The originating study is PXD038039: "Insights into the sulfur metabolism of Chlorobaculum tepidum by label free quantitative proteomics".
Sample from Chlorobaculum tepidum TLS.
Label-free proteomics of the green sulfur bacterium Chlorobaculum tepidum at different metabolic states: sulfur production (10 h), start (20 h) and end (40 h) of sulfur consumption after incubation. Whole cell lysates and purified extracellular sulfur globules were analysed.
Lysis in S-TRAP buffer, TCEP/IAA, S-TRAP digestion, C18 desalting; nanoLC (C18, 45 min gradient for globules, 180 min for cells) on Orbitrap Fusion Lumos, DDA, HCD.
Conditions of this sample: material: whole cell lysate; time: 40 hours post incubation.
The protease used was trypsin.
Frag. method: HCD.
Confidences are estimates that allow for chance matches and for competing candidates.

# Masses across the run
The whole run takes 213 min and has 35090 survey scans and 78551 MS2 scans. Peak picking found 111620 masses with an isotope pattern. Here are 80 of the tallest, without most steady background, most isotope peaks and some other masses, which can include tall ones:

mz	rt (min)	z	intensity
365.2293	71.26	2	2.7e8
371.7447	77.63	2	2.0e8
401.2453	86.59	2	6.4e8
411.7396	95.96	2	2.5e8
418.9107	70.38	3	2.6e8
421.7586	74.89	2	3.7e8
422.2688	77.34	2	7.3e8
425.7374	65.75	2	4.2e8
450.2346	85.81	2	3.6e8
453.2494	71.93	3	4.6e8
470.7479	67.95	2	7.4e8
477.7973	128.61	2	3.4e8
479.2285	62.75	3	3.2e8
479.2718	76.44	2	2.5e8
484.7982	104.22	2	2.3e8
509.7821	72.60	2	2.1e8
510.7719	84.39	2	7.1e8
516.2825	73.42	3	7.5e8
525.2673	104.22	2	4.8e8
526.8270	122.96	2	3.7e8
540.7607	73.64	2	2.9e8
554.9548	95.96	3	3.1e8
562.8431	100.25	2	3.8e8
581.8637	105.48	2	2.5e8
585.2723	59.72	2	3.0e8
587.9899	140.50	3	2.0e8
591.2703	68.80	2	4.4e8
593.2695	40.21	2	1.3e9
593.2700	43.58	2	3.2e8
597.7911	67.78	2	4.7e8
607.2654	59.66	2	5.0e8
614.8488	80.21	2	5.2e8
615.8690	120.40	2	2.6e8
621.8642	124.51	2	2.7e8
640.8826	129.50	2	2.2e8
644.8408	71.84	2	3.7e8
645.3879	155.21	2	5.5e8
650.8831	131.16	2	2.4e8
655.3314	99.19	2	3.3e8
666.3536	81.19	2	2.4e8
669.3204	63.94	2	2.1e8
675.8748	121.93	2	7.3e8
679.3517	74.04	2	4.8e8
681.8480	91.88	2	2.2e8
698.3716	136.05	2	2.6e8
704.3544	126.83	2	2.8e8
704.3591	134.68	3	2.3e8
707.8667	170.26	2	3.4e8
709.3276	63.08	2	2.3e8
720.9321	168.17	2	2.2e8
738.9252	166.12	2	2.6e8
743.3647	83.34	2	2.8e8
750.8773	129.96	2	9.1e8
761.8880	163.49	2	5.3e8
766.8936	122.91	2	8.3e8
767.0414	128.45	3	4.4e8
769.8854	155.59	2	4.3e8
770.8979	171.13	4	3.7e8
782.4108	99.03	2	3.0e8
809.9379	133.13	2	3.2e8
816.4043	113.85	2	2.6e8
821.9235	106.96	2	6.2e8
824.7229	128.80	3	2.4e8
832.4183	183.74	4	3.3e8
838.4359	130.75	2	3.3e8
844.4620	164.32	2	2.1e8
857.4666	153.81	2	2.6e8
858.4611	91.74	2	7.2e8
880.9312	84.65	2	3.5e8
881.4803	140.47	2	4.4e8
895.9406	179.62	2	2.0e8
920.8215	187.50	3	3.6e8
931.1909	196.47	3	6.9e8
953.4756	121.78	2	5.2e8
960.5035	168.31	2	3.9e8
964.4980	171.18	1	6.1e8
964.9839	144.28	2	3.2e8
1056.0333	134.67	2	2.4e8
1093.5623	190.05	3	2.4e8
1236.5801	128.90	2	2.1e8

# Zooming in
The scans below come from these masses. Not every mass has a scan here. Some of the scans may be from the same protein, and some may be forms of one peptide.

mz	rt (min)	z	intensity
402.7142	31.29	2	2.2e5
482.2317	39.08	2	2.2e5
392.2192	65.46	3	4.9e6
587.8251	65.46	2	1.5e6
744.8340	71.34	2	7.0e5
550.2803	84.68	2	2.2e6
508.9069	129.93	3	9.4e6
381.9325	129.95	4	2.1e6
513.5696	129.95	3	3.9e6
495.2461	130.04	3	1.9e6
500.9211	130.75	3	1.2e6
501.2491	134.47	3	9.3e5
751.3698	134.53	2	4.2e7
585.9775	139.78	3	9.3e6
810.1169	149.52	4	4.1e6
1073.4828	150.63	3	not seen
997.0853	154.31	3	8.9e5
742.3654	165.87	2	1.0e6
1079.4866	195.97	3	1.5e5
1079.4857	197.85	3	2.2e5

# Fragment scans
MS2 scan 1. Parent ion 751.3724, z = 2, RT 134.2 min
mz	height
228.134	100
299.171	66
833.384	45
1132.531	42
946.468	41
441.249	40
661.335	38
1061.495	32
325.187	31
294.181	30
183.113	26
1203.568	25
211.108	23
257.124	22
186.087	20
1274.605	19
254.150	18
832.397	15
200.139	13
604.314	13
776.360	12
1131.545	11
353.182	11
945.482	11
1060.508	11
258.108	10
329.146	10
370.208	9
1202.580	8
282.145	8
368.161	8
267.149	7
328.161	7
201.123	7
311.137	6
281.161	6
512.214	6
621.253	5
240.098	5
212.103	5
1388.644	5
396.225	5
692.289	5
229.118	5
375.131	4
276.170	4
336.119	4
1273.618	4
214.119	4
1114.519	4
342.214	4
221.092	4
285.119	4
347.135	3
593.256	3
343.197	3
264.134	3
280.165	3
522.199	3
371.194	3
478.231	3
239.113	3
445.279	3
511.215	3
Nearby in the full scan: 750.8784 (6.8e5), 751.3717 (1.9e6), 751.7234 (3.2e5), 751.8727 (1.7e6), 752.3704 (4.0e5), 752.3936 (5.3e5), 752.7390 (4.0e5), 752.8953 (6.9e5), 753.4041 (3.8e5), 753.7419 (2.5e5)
ID: LNAAADLGN[Deamidated]GYFFK
Estimated confidence: firm
Not ruled out: none found
From: Uncharacterized protein (CT1804, Q8KBI3)
Annotation: 186.087 internal NA; 200.139 a_2+; 201.123 internal DL-CO; 211.108 b_2-NH3+; 214.119 internal AAA; 221.092 internal GY; 228.134 b_2+; 229.118 internal DL; 257.124 internal NAA; 258.108 internal AAD; 276.170 y_2-H2O+; 281.161 b_3-H2O+; 282.145 b_3-NH3+; 294.181 y_2+; 299.171 b_3+; 311.137 internal YF; 328.161 internal NAAA; 329.146 internal AAAD; 336.119 internal N[Deamidated]GY; 342.214 a_4+; 353.182 b_4-NH3+; 368.161 internal GYF; 370.208 b_4+; 371.194 internal AADL; 441.249 b_5+; 604.314 y_4+; 661.335 y_5+; 776.360 y_6+; 833.384 y_7+; 946.468 y_8+; 1061.495 b_11+; 1114.519 y_10-H2O+; 1132.531 y_10+; 1203.568 y_11+; 1274.605 y_12+; 1388.644 y_13+

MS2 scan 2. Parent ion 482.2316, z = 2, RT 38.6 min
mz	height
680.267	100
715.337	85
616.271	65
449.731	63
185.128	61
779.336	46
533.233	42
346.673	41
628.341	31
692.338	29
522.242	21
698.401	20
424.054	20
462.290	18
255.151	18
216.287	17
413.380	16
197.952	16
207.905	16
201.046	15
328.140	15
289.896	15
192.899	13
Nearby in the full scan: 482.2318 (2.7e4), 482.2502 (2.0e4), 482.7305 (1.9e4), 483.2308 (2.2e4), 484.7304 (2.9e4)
ID: ALVM[Oxidation]NEDR
Estimated confidence: good
Not ruled out: none found
From: Uncharacterized protein (CT1804, Q8KBI3)
Annotation: 185.128 b_2+; 533.233 y_4+; 616.271 y_5-CH4SO+; 680.267 y_5+; 715.337 y_6-CH4SO+; 779.336 y_6+

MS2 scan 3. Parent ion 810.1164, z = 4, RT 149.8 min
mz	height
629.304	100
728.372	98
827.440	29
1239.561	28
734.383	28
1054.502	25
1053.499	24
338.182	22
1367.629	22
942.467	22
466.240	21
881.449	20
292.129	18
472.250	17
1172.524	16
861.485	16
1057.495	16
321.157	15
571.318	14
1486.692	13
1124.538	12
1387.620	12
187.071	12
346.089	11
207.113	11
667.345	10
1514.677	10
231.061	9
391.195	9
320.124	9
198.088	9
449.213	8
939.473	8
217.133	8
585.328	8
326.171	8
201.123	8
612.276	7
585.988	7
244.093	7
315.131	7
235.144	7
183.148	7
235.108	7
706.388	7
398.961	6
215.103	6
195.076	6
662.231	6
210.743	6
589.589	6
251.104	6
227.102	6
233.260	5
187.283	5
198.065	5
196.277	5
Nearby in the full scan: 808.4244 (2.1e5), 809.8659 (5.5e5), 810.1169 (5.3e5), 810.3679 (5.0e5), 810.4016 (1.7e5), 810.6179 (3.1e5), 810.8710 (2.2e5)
ID: LRDVSYFGDADQFSFTGSADDDVVYQYR isolated at M+1
Estimated confidence: firm
Not ruled out: none found
From: Uncharacterized protein (CT1804, Q8KBI3)
Annotation: 187.071 internal DA; 207.113 internal FS-CO; 215.103 internal DV; 231.061 internal DD; 235.108 internal FS; 244.093 internal DQ; 251.104 internal SY; 292.129 internal YQ; 315.131 internal ADQ; 320.124 internal FGD; 321.157 y_2-NH3+; 338.182 y_2+; 346.089 internal DDD; 391.195 internal VYQ; 449.213 y_3-NH3+; 466.240 y_3+; 571.318 b_5+; 612.276 y_4-NH3+; 629.304 y_4+; 706.388 a_6+; 728.372 y_5+; 734.383 b_6+; 827.440 y_6+; 881.449 b_7+; 942.467 y_7+; 1053.499 b_9+; 1054.502 b_9+ M+1; 1057.495 y_8+; 1124.538 b_10+; 1172.524 y_9+; 1239.561 b_11+; 1367.629 b_12+; 1387.620 y_12+; 1486.692 a_13+; 1514.677 b_13+

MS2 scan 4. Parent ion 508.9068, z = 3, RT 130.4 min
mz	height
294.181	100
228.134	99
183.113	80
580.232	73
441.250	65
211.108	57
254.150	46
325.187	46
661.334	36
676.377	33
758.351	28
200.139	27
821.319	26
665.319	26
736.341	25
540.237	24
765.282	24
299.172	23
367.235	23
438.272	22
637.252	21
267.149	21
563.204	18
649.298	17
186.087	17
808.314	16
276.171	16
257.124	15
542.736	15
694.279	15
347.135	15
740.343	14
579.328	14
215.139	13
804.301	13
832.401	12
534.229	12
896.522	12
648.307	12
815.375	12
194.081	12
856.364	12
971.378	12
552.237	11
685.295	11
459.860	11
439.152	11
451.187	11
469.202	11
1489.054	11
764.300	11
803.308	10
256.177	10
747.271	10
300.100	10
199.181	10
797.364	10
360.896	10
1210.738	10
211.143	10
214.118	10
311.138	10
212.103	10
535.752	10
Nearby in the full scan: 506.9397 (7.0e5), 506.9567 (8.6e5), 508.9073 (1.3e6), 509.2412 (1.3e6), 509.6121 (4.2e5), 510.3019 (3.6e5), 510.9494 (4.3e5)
Against scan 1, this peptide measures about 22.97 Da heavier. Shared peaks include that scan's b_2+, b_3+, b_5+, y_2+ and y_5+.
ID: LNAAADLGNGYFFK plus an aluminium ion in place of three protons (+23.958 Da), site not determined
Estimated confidence: good
Not ruled out: none found
From: Uncharacterized protein (CT1804, Q8KBI3)
Annotation: 186.087 internal NA; 200.139 a_2+; 211.108 b_2-NH3+; 214.118 internal AAA; 228.134 b_2+; 257.124 internal NAA; 276.171 y_2-H2O+; 294.181 y_2+; 299.172 b_3+; 311.138 internal YF; 441.250 b_5+; 534.229 y_9-NH3++; 542.736 y_9++; 552.237 a_6+; 563.204 b_6-NH3+; 580.232 b_6+; 649.298 y_12++; 661.334 y_5+; 758.351 y_6-NH3+; 815.375 y_7-NH3+; 832.401 y_7+

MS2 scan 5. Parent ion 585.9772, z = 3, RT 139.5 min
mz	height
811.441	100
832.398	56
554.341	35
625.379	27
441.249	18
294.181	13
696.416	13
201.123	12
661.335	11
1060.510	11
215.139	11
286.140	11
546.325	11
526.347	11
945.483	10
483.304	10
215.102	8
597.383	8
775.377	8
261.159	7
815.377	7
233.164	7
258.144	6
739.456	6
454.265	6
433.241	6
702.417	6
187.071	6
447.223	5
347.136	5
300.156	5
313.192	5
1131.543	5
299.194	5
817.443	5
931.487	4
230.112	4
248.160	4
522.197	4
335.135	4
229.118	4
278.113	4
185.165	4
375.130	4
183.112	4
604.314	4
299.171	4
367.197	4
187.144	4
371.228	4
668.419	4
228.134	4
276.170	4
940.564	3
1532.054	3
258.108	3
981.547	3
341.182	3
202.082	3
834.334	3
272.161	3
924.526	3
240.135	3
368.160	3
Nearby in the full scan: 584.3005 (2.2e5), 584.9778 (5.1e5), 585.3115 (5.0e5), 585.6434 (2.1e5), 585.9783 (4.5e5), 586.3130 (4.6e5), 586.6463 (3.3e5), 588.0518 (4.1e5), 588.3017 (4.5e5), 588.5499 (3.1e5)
Compared with scan 4, the neutral mass is about 231.21 Da heavier. Shared peaks include scan 4's y_2+, y_5+ and y_7+. Moved by the same mass: that scan's b_6+ to 811.441 (b_8+ here).
ID: VRLNAAADLGNGYFFK
Estimated confidence: firm
Not ruled out: none found
From: Uncharacterized protein (CT1804, Q8KBI3)
Annotation: 187.071 internal AD; 201.123 internal DL-CO; 228.134 internal LN; 229.118 internal DL; 258.108 internal AAD; 276.170 y_2-H2O+; 286.140 internal DLG; 294.181 y_2+; 299.171 internal LNA; 300.156 internal ADL; 313.192 b_6++; 335.135 internal NGY; 368.160 internal GYF; 441.249 y_3+; 483.304 b_4+; 526.347 a_5+; 554.341 b_5+; 597.383 a_6+; 604.314 y_4+; 625.379 b_6+; 661.335 y_5+; 668.419 a_7+; 696.416 b_7+; 775.377 y_6+; 811.441 b_8+; 815.377 y_7-NH3+; 832.398 y_7+; 924.526 b_9+; 945.483 y_8+; 981.547 b_10+; 1060.510 y_9+; 1131.543 y_10+

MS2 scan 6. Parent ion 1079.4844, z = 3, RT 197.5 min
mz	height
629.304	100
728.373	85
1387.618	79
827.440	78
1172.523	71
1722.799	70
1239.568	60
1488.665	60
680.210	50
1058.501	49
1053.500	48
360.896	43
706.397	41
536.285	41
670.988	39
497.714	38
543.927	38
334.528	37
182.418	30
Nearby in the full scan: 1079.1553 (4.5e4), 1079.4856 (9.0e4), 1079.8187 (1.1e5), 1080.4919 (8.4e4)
ID: LRDVSYFGDADQFSFTGSADDDVVYQYR
Estimated confidence: good
Not ruled out: none found
From: Uncharacterized protein (CT1804, Q8KBI3)
Annotation: 629.304 y_4+; 728.373 y_5+; 827.440 y_6+; 1053.500 b_9+; 1172.523 y_9+; 1239.568 b_11+; 1387.618 y_12+; 1488.665 y_13+

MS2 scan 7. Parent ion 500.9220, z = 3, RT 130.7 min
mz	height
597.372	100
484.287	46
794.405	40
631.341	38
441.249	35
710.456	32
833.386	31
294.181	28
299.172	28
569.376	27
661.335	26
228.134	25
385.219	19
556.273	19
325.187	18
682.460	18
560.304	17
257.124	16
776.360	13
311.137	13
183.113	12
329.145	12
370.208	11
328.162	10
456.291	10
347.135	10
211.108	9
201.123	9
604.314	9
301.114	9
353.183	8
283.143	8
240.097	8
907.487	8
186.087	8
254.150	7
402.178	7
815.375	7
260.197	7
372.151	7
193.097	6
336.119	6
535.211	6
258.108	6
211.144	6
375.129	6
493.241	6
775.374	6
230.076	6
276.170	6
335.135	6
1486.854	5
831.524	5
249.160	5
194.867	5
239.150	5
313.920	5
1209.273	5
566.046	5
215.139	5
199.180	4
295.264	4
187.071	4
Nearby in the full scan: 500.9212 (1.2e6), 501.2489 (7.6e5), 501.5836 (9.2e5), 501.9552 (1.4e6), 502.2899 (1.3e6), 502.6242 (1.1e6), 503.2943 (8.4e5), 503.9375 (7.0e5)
Relative to scan 1, this peptide measures about 0.99 Da lighter. Recurring here: scan 1's b_2+, b_3+, b_4+, b_5+, y_2+, y_4+ and y_5+. Moved by the same mass: scan 1's y_6+ to 775.374.
ID: LNAAADLGNGYFFK
Estimated confidence: firm
Not ruled out: none found
From: Uncharacterized protein (CT1804, Q8KBI3)
Annotation: 211.108 b_2-NH3+; 228.134 b_2+; 257.124 internal NAA; 258.108 internal AAD; 276.170 y_2-H2O+; 294.181 y_2+; 299.172 b_3+; 328.162 internal NAAA; 329.145 internal AAAD; 335.135 internal NGY; 353.183 b_4-NH3+; 370.208 b_4+; 441.249 b_5+; 556.273 b_6+; 604.314 y_4+; 661.335 y_5+; 775.374 y_6+; 815.375 y_7-NH3+

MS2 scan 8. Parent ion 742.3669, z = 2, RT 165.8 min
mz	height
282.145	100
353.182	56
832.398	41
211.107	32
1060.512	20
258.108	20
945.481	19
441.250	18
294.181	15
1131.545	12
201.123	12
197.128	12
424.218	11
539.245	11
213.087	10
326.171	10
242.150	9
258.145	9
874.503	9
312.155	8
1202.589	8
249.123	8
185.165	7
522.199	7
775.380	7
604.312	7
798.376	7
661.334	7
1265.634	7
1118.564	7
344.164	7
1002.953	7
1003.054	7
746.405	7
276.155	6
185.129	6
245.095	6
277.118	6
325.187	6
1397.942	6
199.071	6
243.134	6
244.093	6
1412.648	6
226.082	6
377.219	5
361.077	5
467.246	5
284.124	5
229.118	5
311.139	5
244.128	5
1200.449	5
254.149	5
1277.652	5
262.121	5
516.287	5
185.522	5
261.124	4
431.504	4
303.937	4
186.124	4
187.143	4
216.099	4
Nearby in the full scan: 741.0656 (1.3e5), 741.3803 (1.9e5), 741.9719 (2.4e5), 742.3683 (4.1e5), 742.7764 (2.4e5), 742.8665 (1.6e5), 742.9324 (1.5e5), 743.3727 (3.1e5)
Relative to scan 7, the neutral mass is about 17.02 Da lighter. Recurring here: that scan's y_2+, y_4+, y_5+ and y_6+. Moved by the same mass: that scan's b_2+ to 211.107, b_3+ to 282.145, b_4+ to 353.182, b_5+ to 424.218, b_6+ to 539.245.
ID: LN[Ammonia-loss]AAADLGNGYFFK
Estimated confidence: fair
Not ruled out: none found
From: Uncharacterized protein (CT1804, Q8KBI3), if the peptide is right
Annotation: 201.123 internal DL-CO; 211.107 b_2+; 229.118 internal DL; 254.149 a_3+; 258.108 internal AAD; 282.145 b_3+; 294.181 y_2+; 311.139 internal YF; 325.187 a_4+; 353.182 b_4+; 424.218 b_5+; 441.250 y_3+; 539.245 b_6+; 604.312 y_4+; 661.334 y_5+; 775.380 y_6+; 832.398 y_7+; 945.481 y_8+; 1060.512 y_9+; 1131.545 y_10+; 1202.589 y_11+

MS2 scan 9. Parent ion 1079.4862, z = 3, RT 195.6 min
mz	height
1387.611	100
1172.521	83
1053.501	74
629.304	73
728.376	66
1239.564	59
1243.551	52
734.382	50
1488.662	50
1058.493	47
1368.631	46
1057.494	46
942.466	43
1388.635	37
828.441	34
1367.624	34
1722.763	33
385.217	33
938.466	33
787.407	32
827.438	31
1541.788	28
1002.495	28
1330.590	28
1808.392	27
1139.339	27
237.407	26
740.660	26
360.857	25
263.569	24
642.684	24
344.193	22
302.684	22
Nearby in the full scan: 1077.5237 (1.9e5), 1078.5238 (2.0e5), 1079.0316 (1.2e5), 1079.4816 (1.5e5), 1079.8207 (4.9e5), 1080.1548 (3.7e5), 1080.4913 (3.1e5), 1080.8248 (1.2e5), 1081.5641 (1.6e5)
Same precursor as scan 6, but 2 min earlier. The peaks in common include scan 6's b_9+, b_11+, y_4+, y_5+, y_6+, y_9+, y_12+ and y_13+.
ID: LRDVSYFGDADQFSFTGSADDDVVYQYR
Estimated confidence: firm
Not ruled out: none found
From: Uncharacterized protein (CT1804, Q8KBI3)
Annotation: 385.217 b_3+; 629.304 y_4+; 728.376 y_5+; 734.382 b_6+; 827.438 y_6+; 938.466 b_8+; 942.466 y_7+; 1053.501 b_9+; 1057.494 y_8+; 1058.493 y_8+ M+1; 1172.521 y_9+; 1239.564 b_11+; 1243.551 y_10+; 1330.590 y_11+; 1367.624 b_12+; 1368.631 b_12+ M+1; 1387.611 y_12+; 1488.662 y_13+; 1722.763 y_15+

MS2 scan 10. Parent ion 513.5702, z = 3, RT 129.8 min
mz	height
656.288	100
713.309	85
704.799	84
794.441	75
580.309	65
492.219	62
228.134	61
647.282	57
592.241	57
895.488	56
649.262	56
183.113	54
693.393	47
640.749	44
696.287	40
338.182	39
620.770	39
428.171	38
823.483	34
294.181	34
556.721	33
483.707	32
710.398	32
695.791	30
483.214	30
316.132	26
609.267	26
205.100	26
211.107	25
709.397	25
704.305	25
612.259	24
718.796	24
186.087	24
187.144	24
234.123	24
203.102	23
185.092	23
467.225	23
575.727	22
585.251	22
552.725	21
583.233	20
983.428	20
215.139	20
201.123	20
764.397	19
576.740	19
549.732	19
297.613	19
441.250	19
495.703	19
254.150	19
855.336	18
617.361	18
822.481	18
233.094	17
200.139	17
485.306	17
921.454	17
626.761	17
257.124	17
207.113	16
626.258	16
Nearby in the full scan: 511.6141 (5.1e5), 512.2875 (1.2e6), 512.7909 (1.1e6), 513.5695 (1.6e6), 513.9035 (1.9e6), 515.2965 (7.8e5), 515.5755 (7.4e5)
ID: none found

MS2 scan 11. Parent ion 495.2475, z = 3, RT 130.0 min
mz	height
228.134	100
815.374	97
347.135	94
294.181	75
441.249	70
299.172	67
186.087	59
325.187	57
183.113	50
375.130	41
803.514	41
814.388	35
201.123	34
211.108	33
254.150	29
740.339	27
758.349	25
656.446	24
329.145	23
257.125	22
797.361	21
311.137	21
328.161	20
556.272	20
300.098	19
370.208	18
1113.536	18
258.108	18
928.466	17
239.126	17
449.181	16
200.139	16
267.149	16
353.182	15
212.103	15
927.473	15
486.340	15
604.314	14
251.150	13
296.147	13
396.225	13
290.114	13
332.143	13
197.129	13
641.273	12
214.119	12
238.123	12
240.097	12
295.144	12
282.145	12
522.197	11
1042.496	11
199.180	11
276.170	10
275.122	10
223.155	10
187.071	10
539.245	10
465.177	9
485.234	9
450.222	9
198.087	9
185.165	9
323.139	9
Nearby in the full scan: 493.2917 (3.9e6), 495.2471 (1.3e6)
Relative to scan 7, the neutral mass is about 17.02 Da lighter. Shared peaks include that scan's b_2+, b_3+, b_4+, b_5+, b_6+, y_2+ and y_4+. Moved by the same mass: that scan's y_6+ to 758.349.
ID: LNAAADLGN[Ammonia-loss]GYFFK
Estimated confidence: fair
Not ruled out: none found
From: Uncharacterized protein (CT1804, Q8KBI3), if the peptide is right
Annotation: 200.139 a_2+; 211.108 b_2-NH3+; 214.119 internal AAA; 228.134 b_2+; 257.125 internal NAA; 258.108 internal AAD; 276.170 y_2-H2O+; 282.145 b_3-NH3+; 294.181 y_2+; 299.172 b_3+; 328.161 internal NAAA; 329.145 internal AAAD; 353.182 b_4-NH3+; 370.208 b_4+; 375.130 internal GN[Ammonia-loss]GY; 441.249 b_5+; 465.177 internal N[Ammonia-loss]GYF; 539.245 b_6-NH3+; 556.272 b_6+; 604.314 y_4+; 758.349 y_6+; 815.374 y_7+; 928.466 y_8+

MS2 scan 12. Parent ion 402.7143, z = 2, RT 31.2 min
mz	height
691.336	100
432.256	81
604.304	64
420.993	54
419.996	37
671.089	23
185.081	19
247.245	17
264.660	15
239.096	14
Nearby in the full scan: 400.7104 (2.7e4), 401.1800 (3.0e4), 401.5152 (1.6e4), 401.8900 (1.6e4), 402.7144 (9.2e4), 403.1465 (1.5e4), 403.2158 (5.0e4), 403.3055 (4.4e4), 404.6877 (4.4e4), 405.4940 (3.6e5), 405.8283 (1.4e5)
ID: LSGDASVR
Estimated confidence: good
Not ruled out: none found
From: Uncharacterized protein (CT1804, Q8KBI3)
Annotation: 432.256 y_4+; 604.304 y_6+; 691.336 y_7+

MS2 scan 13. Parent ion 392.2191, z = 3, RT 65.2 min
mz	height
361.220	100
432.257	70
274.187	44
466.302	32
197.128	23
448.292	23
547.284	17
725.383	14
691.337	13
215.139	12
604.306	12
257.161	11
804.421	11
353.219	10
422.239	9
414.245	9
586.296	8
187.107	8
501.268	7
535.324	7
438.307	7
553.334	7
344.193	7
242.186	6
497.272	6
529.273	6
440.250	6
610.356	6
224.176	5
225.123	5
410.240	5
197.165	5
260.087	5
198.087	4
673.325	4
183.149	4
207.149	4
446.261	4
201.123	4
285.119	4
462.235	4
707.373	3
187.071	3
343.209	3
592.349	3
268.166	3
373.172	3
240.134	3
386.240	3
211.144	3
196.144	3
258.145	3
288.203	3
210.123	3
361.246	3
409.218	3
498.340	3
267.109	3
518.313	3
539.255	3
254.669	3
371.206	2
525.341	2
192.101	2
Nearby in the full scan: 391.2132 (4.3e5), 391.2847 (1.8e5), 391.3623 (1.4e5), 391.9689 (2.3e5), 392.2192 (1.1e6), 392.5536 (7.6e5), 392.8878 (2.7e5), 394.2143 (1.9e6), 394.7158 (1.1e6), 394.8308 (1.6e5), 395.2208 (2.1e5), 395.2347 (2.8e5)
Against scan 12, the neutral mass is about 370.22 Da heavier. The peaks in common include scan 12's y_4+, y_6+ and y_7+.
ID: ELKLSGDASVR
Estimated confidence: firm
Not ruled out: none found
From: Uncharacterized protein (CT1804, Q8KBI3)
Annotation: 187.071 internal DA; 187.107 internal SV; 201.123 internal LS; 215.139 a_2+; 225.123 b_2-H2O+; 240.134 internal LSG-H2O; 242.186 internal LK; 257.161 y_2-NH3+; 258.145 internal LSG; 260.087 internal SGD; 274.187 y_2+; 343.209 y_3-H2O+; 344.193 y_3-NH3+; 353.219 b_3-H2O+; 361.220 y_3+; 373.172 internal LSGD; 386.240 internal KLSG; 414.245 y_4-H2O+; 432.257 y_4+; 466.302 b_4-H2O+; 529.273 y_5-H2O+; 547.284 y_5+; 553.334 b_5-H2O+; 586.296 y_6-H2O+; 604.306 y_6+; 610.356 b_6-H2O+; 673.325 y_7-H2O+; 691.337 y_7+; 725.383 b_7-H2O+; 804.421 y_8+

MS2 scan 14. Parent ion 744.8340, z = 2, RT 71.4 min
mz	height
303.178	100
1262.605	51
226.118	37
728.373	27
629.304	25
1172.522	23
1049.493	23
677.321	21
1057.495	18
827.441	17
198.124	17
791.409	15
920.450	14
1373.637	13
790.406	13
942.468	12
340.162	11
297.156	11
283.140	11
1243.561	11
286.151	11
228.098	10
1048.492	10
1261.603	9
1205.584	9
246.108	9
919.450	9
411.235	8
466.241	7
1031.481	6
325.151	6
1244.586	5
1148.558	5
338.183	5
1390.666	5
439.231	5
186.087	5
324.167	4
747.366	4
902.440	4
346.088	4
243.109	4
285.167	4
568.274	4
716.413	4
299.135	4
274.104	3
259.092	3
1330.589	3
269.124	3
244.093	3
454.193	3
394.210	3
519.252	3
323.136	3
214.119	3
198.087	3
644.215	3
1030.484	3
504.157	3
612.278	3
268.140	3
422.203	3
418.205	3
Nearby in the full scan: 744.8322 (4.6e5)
Compared with scan 6, the neutral mass is about 1747.78 Da lighter. Shared peaks include that scan's y_4+, y_5+, y_6+ and y_9+.
ID: TGSADDDVVYQYR
Estimated confidence: firm
Not ruled out: none found
From: Uncharacterized protein (CT1804, Q8KBI3)
Annotation: 228.098 b_3-H2O+; 246.108 b_3+; 274.104 internal SAD; 299.135 b_4-H2O+; 338.183 y_2+; 346.088 internal DDD; 466.241 y_3+; 612.278 y_4-NH3+; 629.304 y_4+; 644.215 b_7-H2O+; 728.373 y_5+; 827.441 y_6+; 942.468 y_7+; 1057.495 y_8+; 1172.522 y_9+; 1243.561 y_10+; 1330.589 y_11+

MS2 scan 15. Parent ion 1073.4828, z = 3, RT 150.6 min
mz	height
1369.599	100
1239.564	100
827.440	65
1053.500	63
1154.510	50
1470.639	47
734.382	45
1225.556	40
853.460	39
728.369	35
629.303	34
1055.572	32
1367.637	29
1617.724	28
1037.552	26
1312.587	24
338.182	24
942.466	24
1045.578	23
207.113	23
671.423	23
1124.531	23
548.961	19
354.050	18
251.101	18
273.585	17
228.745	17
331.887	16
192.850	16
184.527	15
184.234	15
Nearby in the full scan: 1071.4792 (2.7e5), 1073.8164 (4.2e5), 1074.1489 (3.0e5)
ID: LRDVSYFGDADQFSFTGSAD[Dehydrated]DDVVYQYR
Estimated confidence: tentative
Not ruled out: LRDVSYFGDADQFSFTGSADD[Dehydrated]DVVYQYR (tentative)
The site of the modification is ambiguous.
From: Uncharacterized protein (CT1804, Q8KBI3)
Annotation under the best match: 251.101 internal SY; 338.182 y_2+; 629.303 y_4+; 728.369 y_5+; 734.382 b_6+; 827.440 y_6+; 942.466 y_7+; 1053.500 b_9+; 1124.531 b_10+; 1154.510 y_9+; 1225.556 y_10+; 1239.564 b_11+; 1312.587 y_11+; 1369.599 y_12+; 1470.639 y_13+; 1617.724 y_14+

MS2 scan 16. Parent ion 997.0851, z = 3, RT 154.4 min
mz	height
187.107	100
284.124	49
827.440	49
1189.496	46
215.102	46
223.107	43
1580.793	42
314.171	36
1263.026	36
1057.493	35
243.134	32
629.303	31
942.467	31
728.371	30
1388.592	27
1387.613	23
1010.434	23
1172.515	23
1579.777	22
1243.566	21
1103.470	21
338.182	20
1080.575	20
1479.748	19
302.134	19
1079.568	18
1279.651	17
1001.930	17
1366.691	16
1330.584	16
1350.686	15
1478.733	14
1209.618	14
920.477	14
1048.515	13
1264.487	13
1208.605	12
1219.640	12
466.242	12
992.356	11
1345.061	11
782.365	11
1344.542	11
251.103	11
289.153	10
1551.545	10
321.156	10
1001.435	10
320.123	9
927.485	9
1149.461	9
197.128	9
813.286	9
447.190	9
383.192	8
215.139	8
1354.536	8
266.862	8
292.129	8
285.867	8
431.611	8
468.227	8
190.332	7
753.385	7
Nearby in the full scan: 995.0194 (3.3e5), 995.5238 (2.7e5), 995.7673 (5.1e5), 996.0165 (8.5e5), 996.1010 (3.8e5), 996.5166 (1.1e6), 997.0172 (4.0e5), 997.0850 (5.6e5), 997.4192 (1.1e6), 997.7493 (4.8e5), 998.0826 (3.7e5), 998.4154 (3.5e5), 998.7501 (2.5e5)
Compared with scan 6, the neutral mass is about 247.20 Da lighter. The peaks in common include scan 6's y_4+, y_5+, y_6+, y_9+ and y_12+. Shifted by that mass: that scan's b_11+ to 992.356 (b_9+ here).
ID: DVSYFGDADQFSFTGSADDDVVYQYR, carrying a sodium ion in place of a proton (+21.982 Da) at an undetermined site
Estimated confidence: good
Not ruled out: none found
From: Uncharacterized protein (CT1804, Q8KBI3)
Annotation: 187.107 a_2+; 215.102 b_2+; 223.107 internal SY-CO; 251.103 internal SY; 284.124 b_3-H2O+; 292.129 internal YQ; 302.134 b_3+; 314.171 internal DVV; 320.123 internal FGD; 321.156 y_2-NH3+; 338.182 y_2+; 447.190 b_4-H2O+; 466.242 y_3+; 629.303 y_4+; 728.371 y_5+; 827.440 y_6+; 942.467 y_7+; 992.356 b_9+; 1057.493 y_8+; 1103.470 y_19++; 1172.515 y_9+; 1189.496 y_21++; 1243.566 y_10+; 1263.026 y_22++; 1330.584 y_11+; 1387.613 y_12+

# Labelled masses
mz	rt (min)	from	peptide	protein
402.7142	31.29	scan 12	LSGDASVR	Uncharacterized protein (Q8KBI3)
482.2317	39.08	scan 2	ALVM[Oxidation]NEDR	Uncharacterized protein (Q8KBI3)
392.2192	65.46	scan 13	ELKLSGDASVR	Uncharacterized protein (Q8KBI3)
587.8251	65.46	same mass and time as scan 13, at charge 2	ELKLSGDASVR	Uncharacterized protein (Q8KBI3)
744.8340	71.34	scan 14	TGSADDDVVYQYR	Uncharacterized protein (Q8KBI3)
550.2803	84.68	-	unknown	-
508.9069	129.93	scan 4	LNAAADLGNGYFFK + an aluminium ion in place of three protons (+23.958 Da) (site open)	Uncharacterized protein (Q8KBI3)
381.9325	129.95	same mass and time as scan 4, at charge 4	LNAAADLGNGYFFK plus an aluminium ion in place of three protons (+23.958 Da), site not determined	Uncharacterized protein (Q8KBI3)
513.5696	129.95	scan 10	unknown	-
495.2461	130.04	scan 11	LNAAADLGN[Ammonia-loss]GYFFK (uncertain)	Uncharacterized protein (Q8KBI3), if the peptide is right
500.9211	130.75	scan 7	LNAAADLGNGYFFK	Uncharacterized protein (Q8KBI3)
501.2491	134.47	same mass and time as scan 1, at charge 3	LNAAADLGN[Deamidated]GYFFK	Uncharacterized protein (Q8KBI3)
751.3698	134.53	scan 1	LNAAADLGN[Deamidated]GYFFK	Uncharacterized protein (Q8KBI3)
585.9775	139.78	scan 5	VRLNAAADLGNGYFFK	Uncharacterized protein (Q8KBI3)
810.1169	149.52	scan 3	LRDVSYFGDADQFSFTGSADDDVVYQYR isolated at M+1	Uncharacterized protein (Q8KBI3)
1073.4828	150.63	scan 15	LRDVSYFGDADQFSFTGSAD[Dehydrated]DDVVYQYR (site uncertain)	Uncharacterized protein (Q8KBI3)
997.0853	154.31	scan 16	DVSYFGDADQFSFTGSADDDVVYQYR with a sodium ion in place of a proton (+21.982 Da) (unlocalised)	Uncharacterized protein (Q8KBI3)
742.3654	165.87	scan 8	LN[Ammonia-loss]AAADLGNGYFFK (uncertain)	Uncharacterized protein (Q8KBI3), if the peptide is right
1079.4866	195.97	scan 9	LRDVSYFGDADQFSFTGSADDDVVYQYR	Uncharacterized protein (Q8KBI3)
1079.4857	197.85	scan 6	LRDVSYFGDADQFSFTGSADDDVVYQYR	Uncharacterized protein (Q8KBI3)

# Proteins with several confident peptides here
- Scans 1, 2, 3, 4, 5, 6, 7, 9, 12, 13, 14, 15 and 16: 8 peptides of Uncharacterized protein (CT1804, Q8KBI3). These scans cover residues 37-99 of its 386 residues. Scans 8 and 11 may belong here too.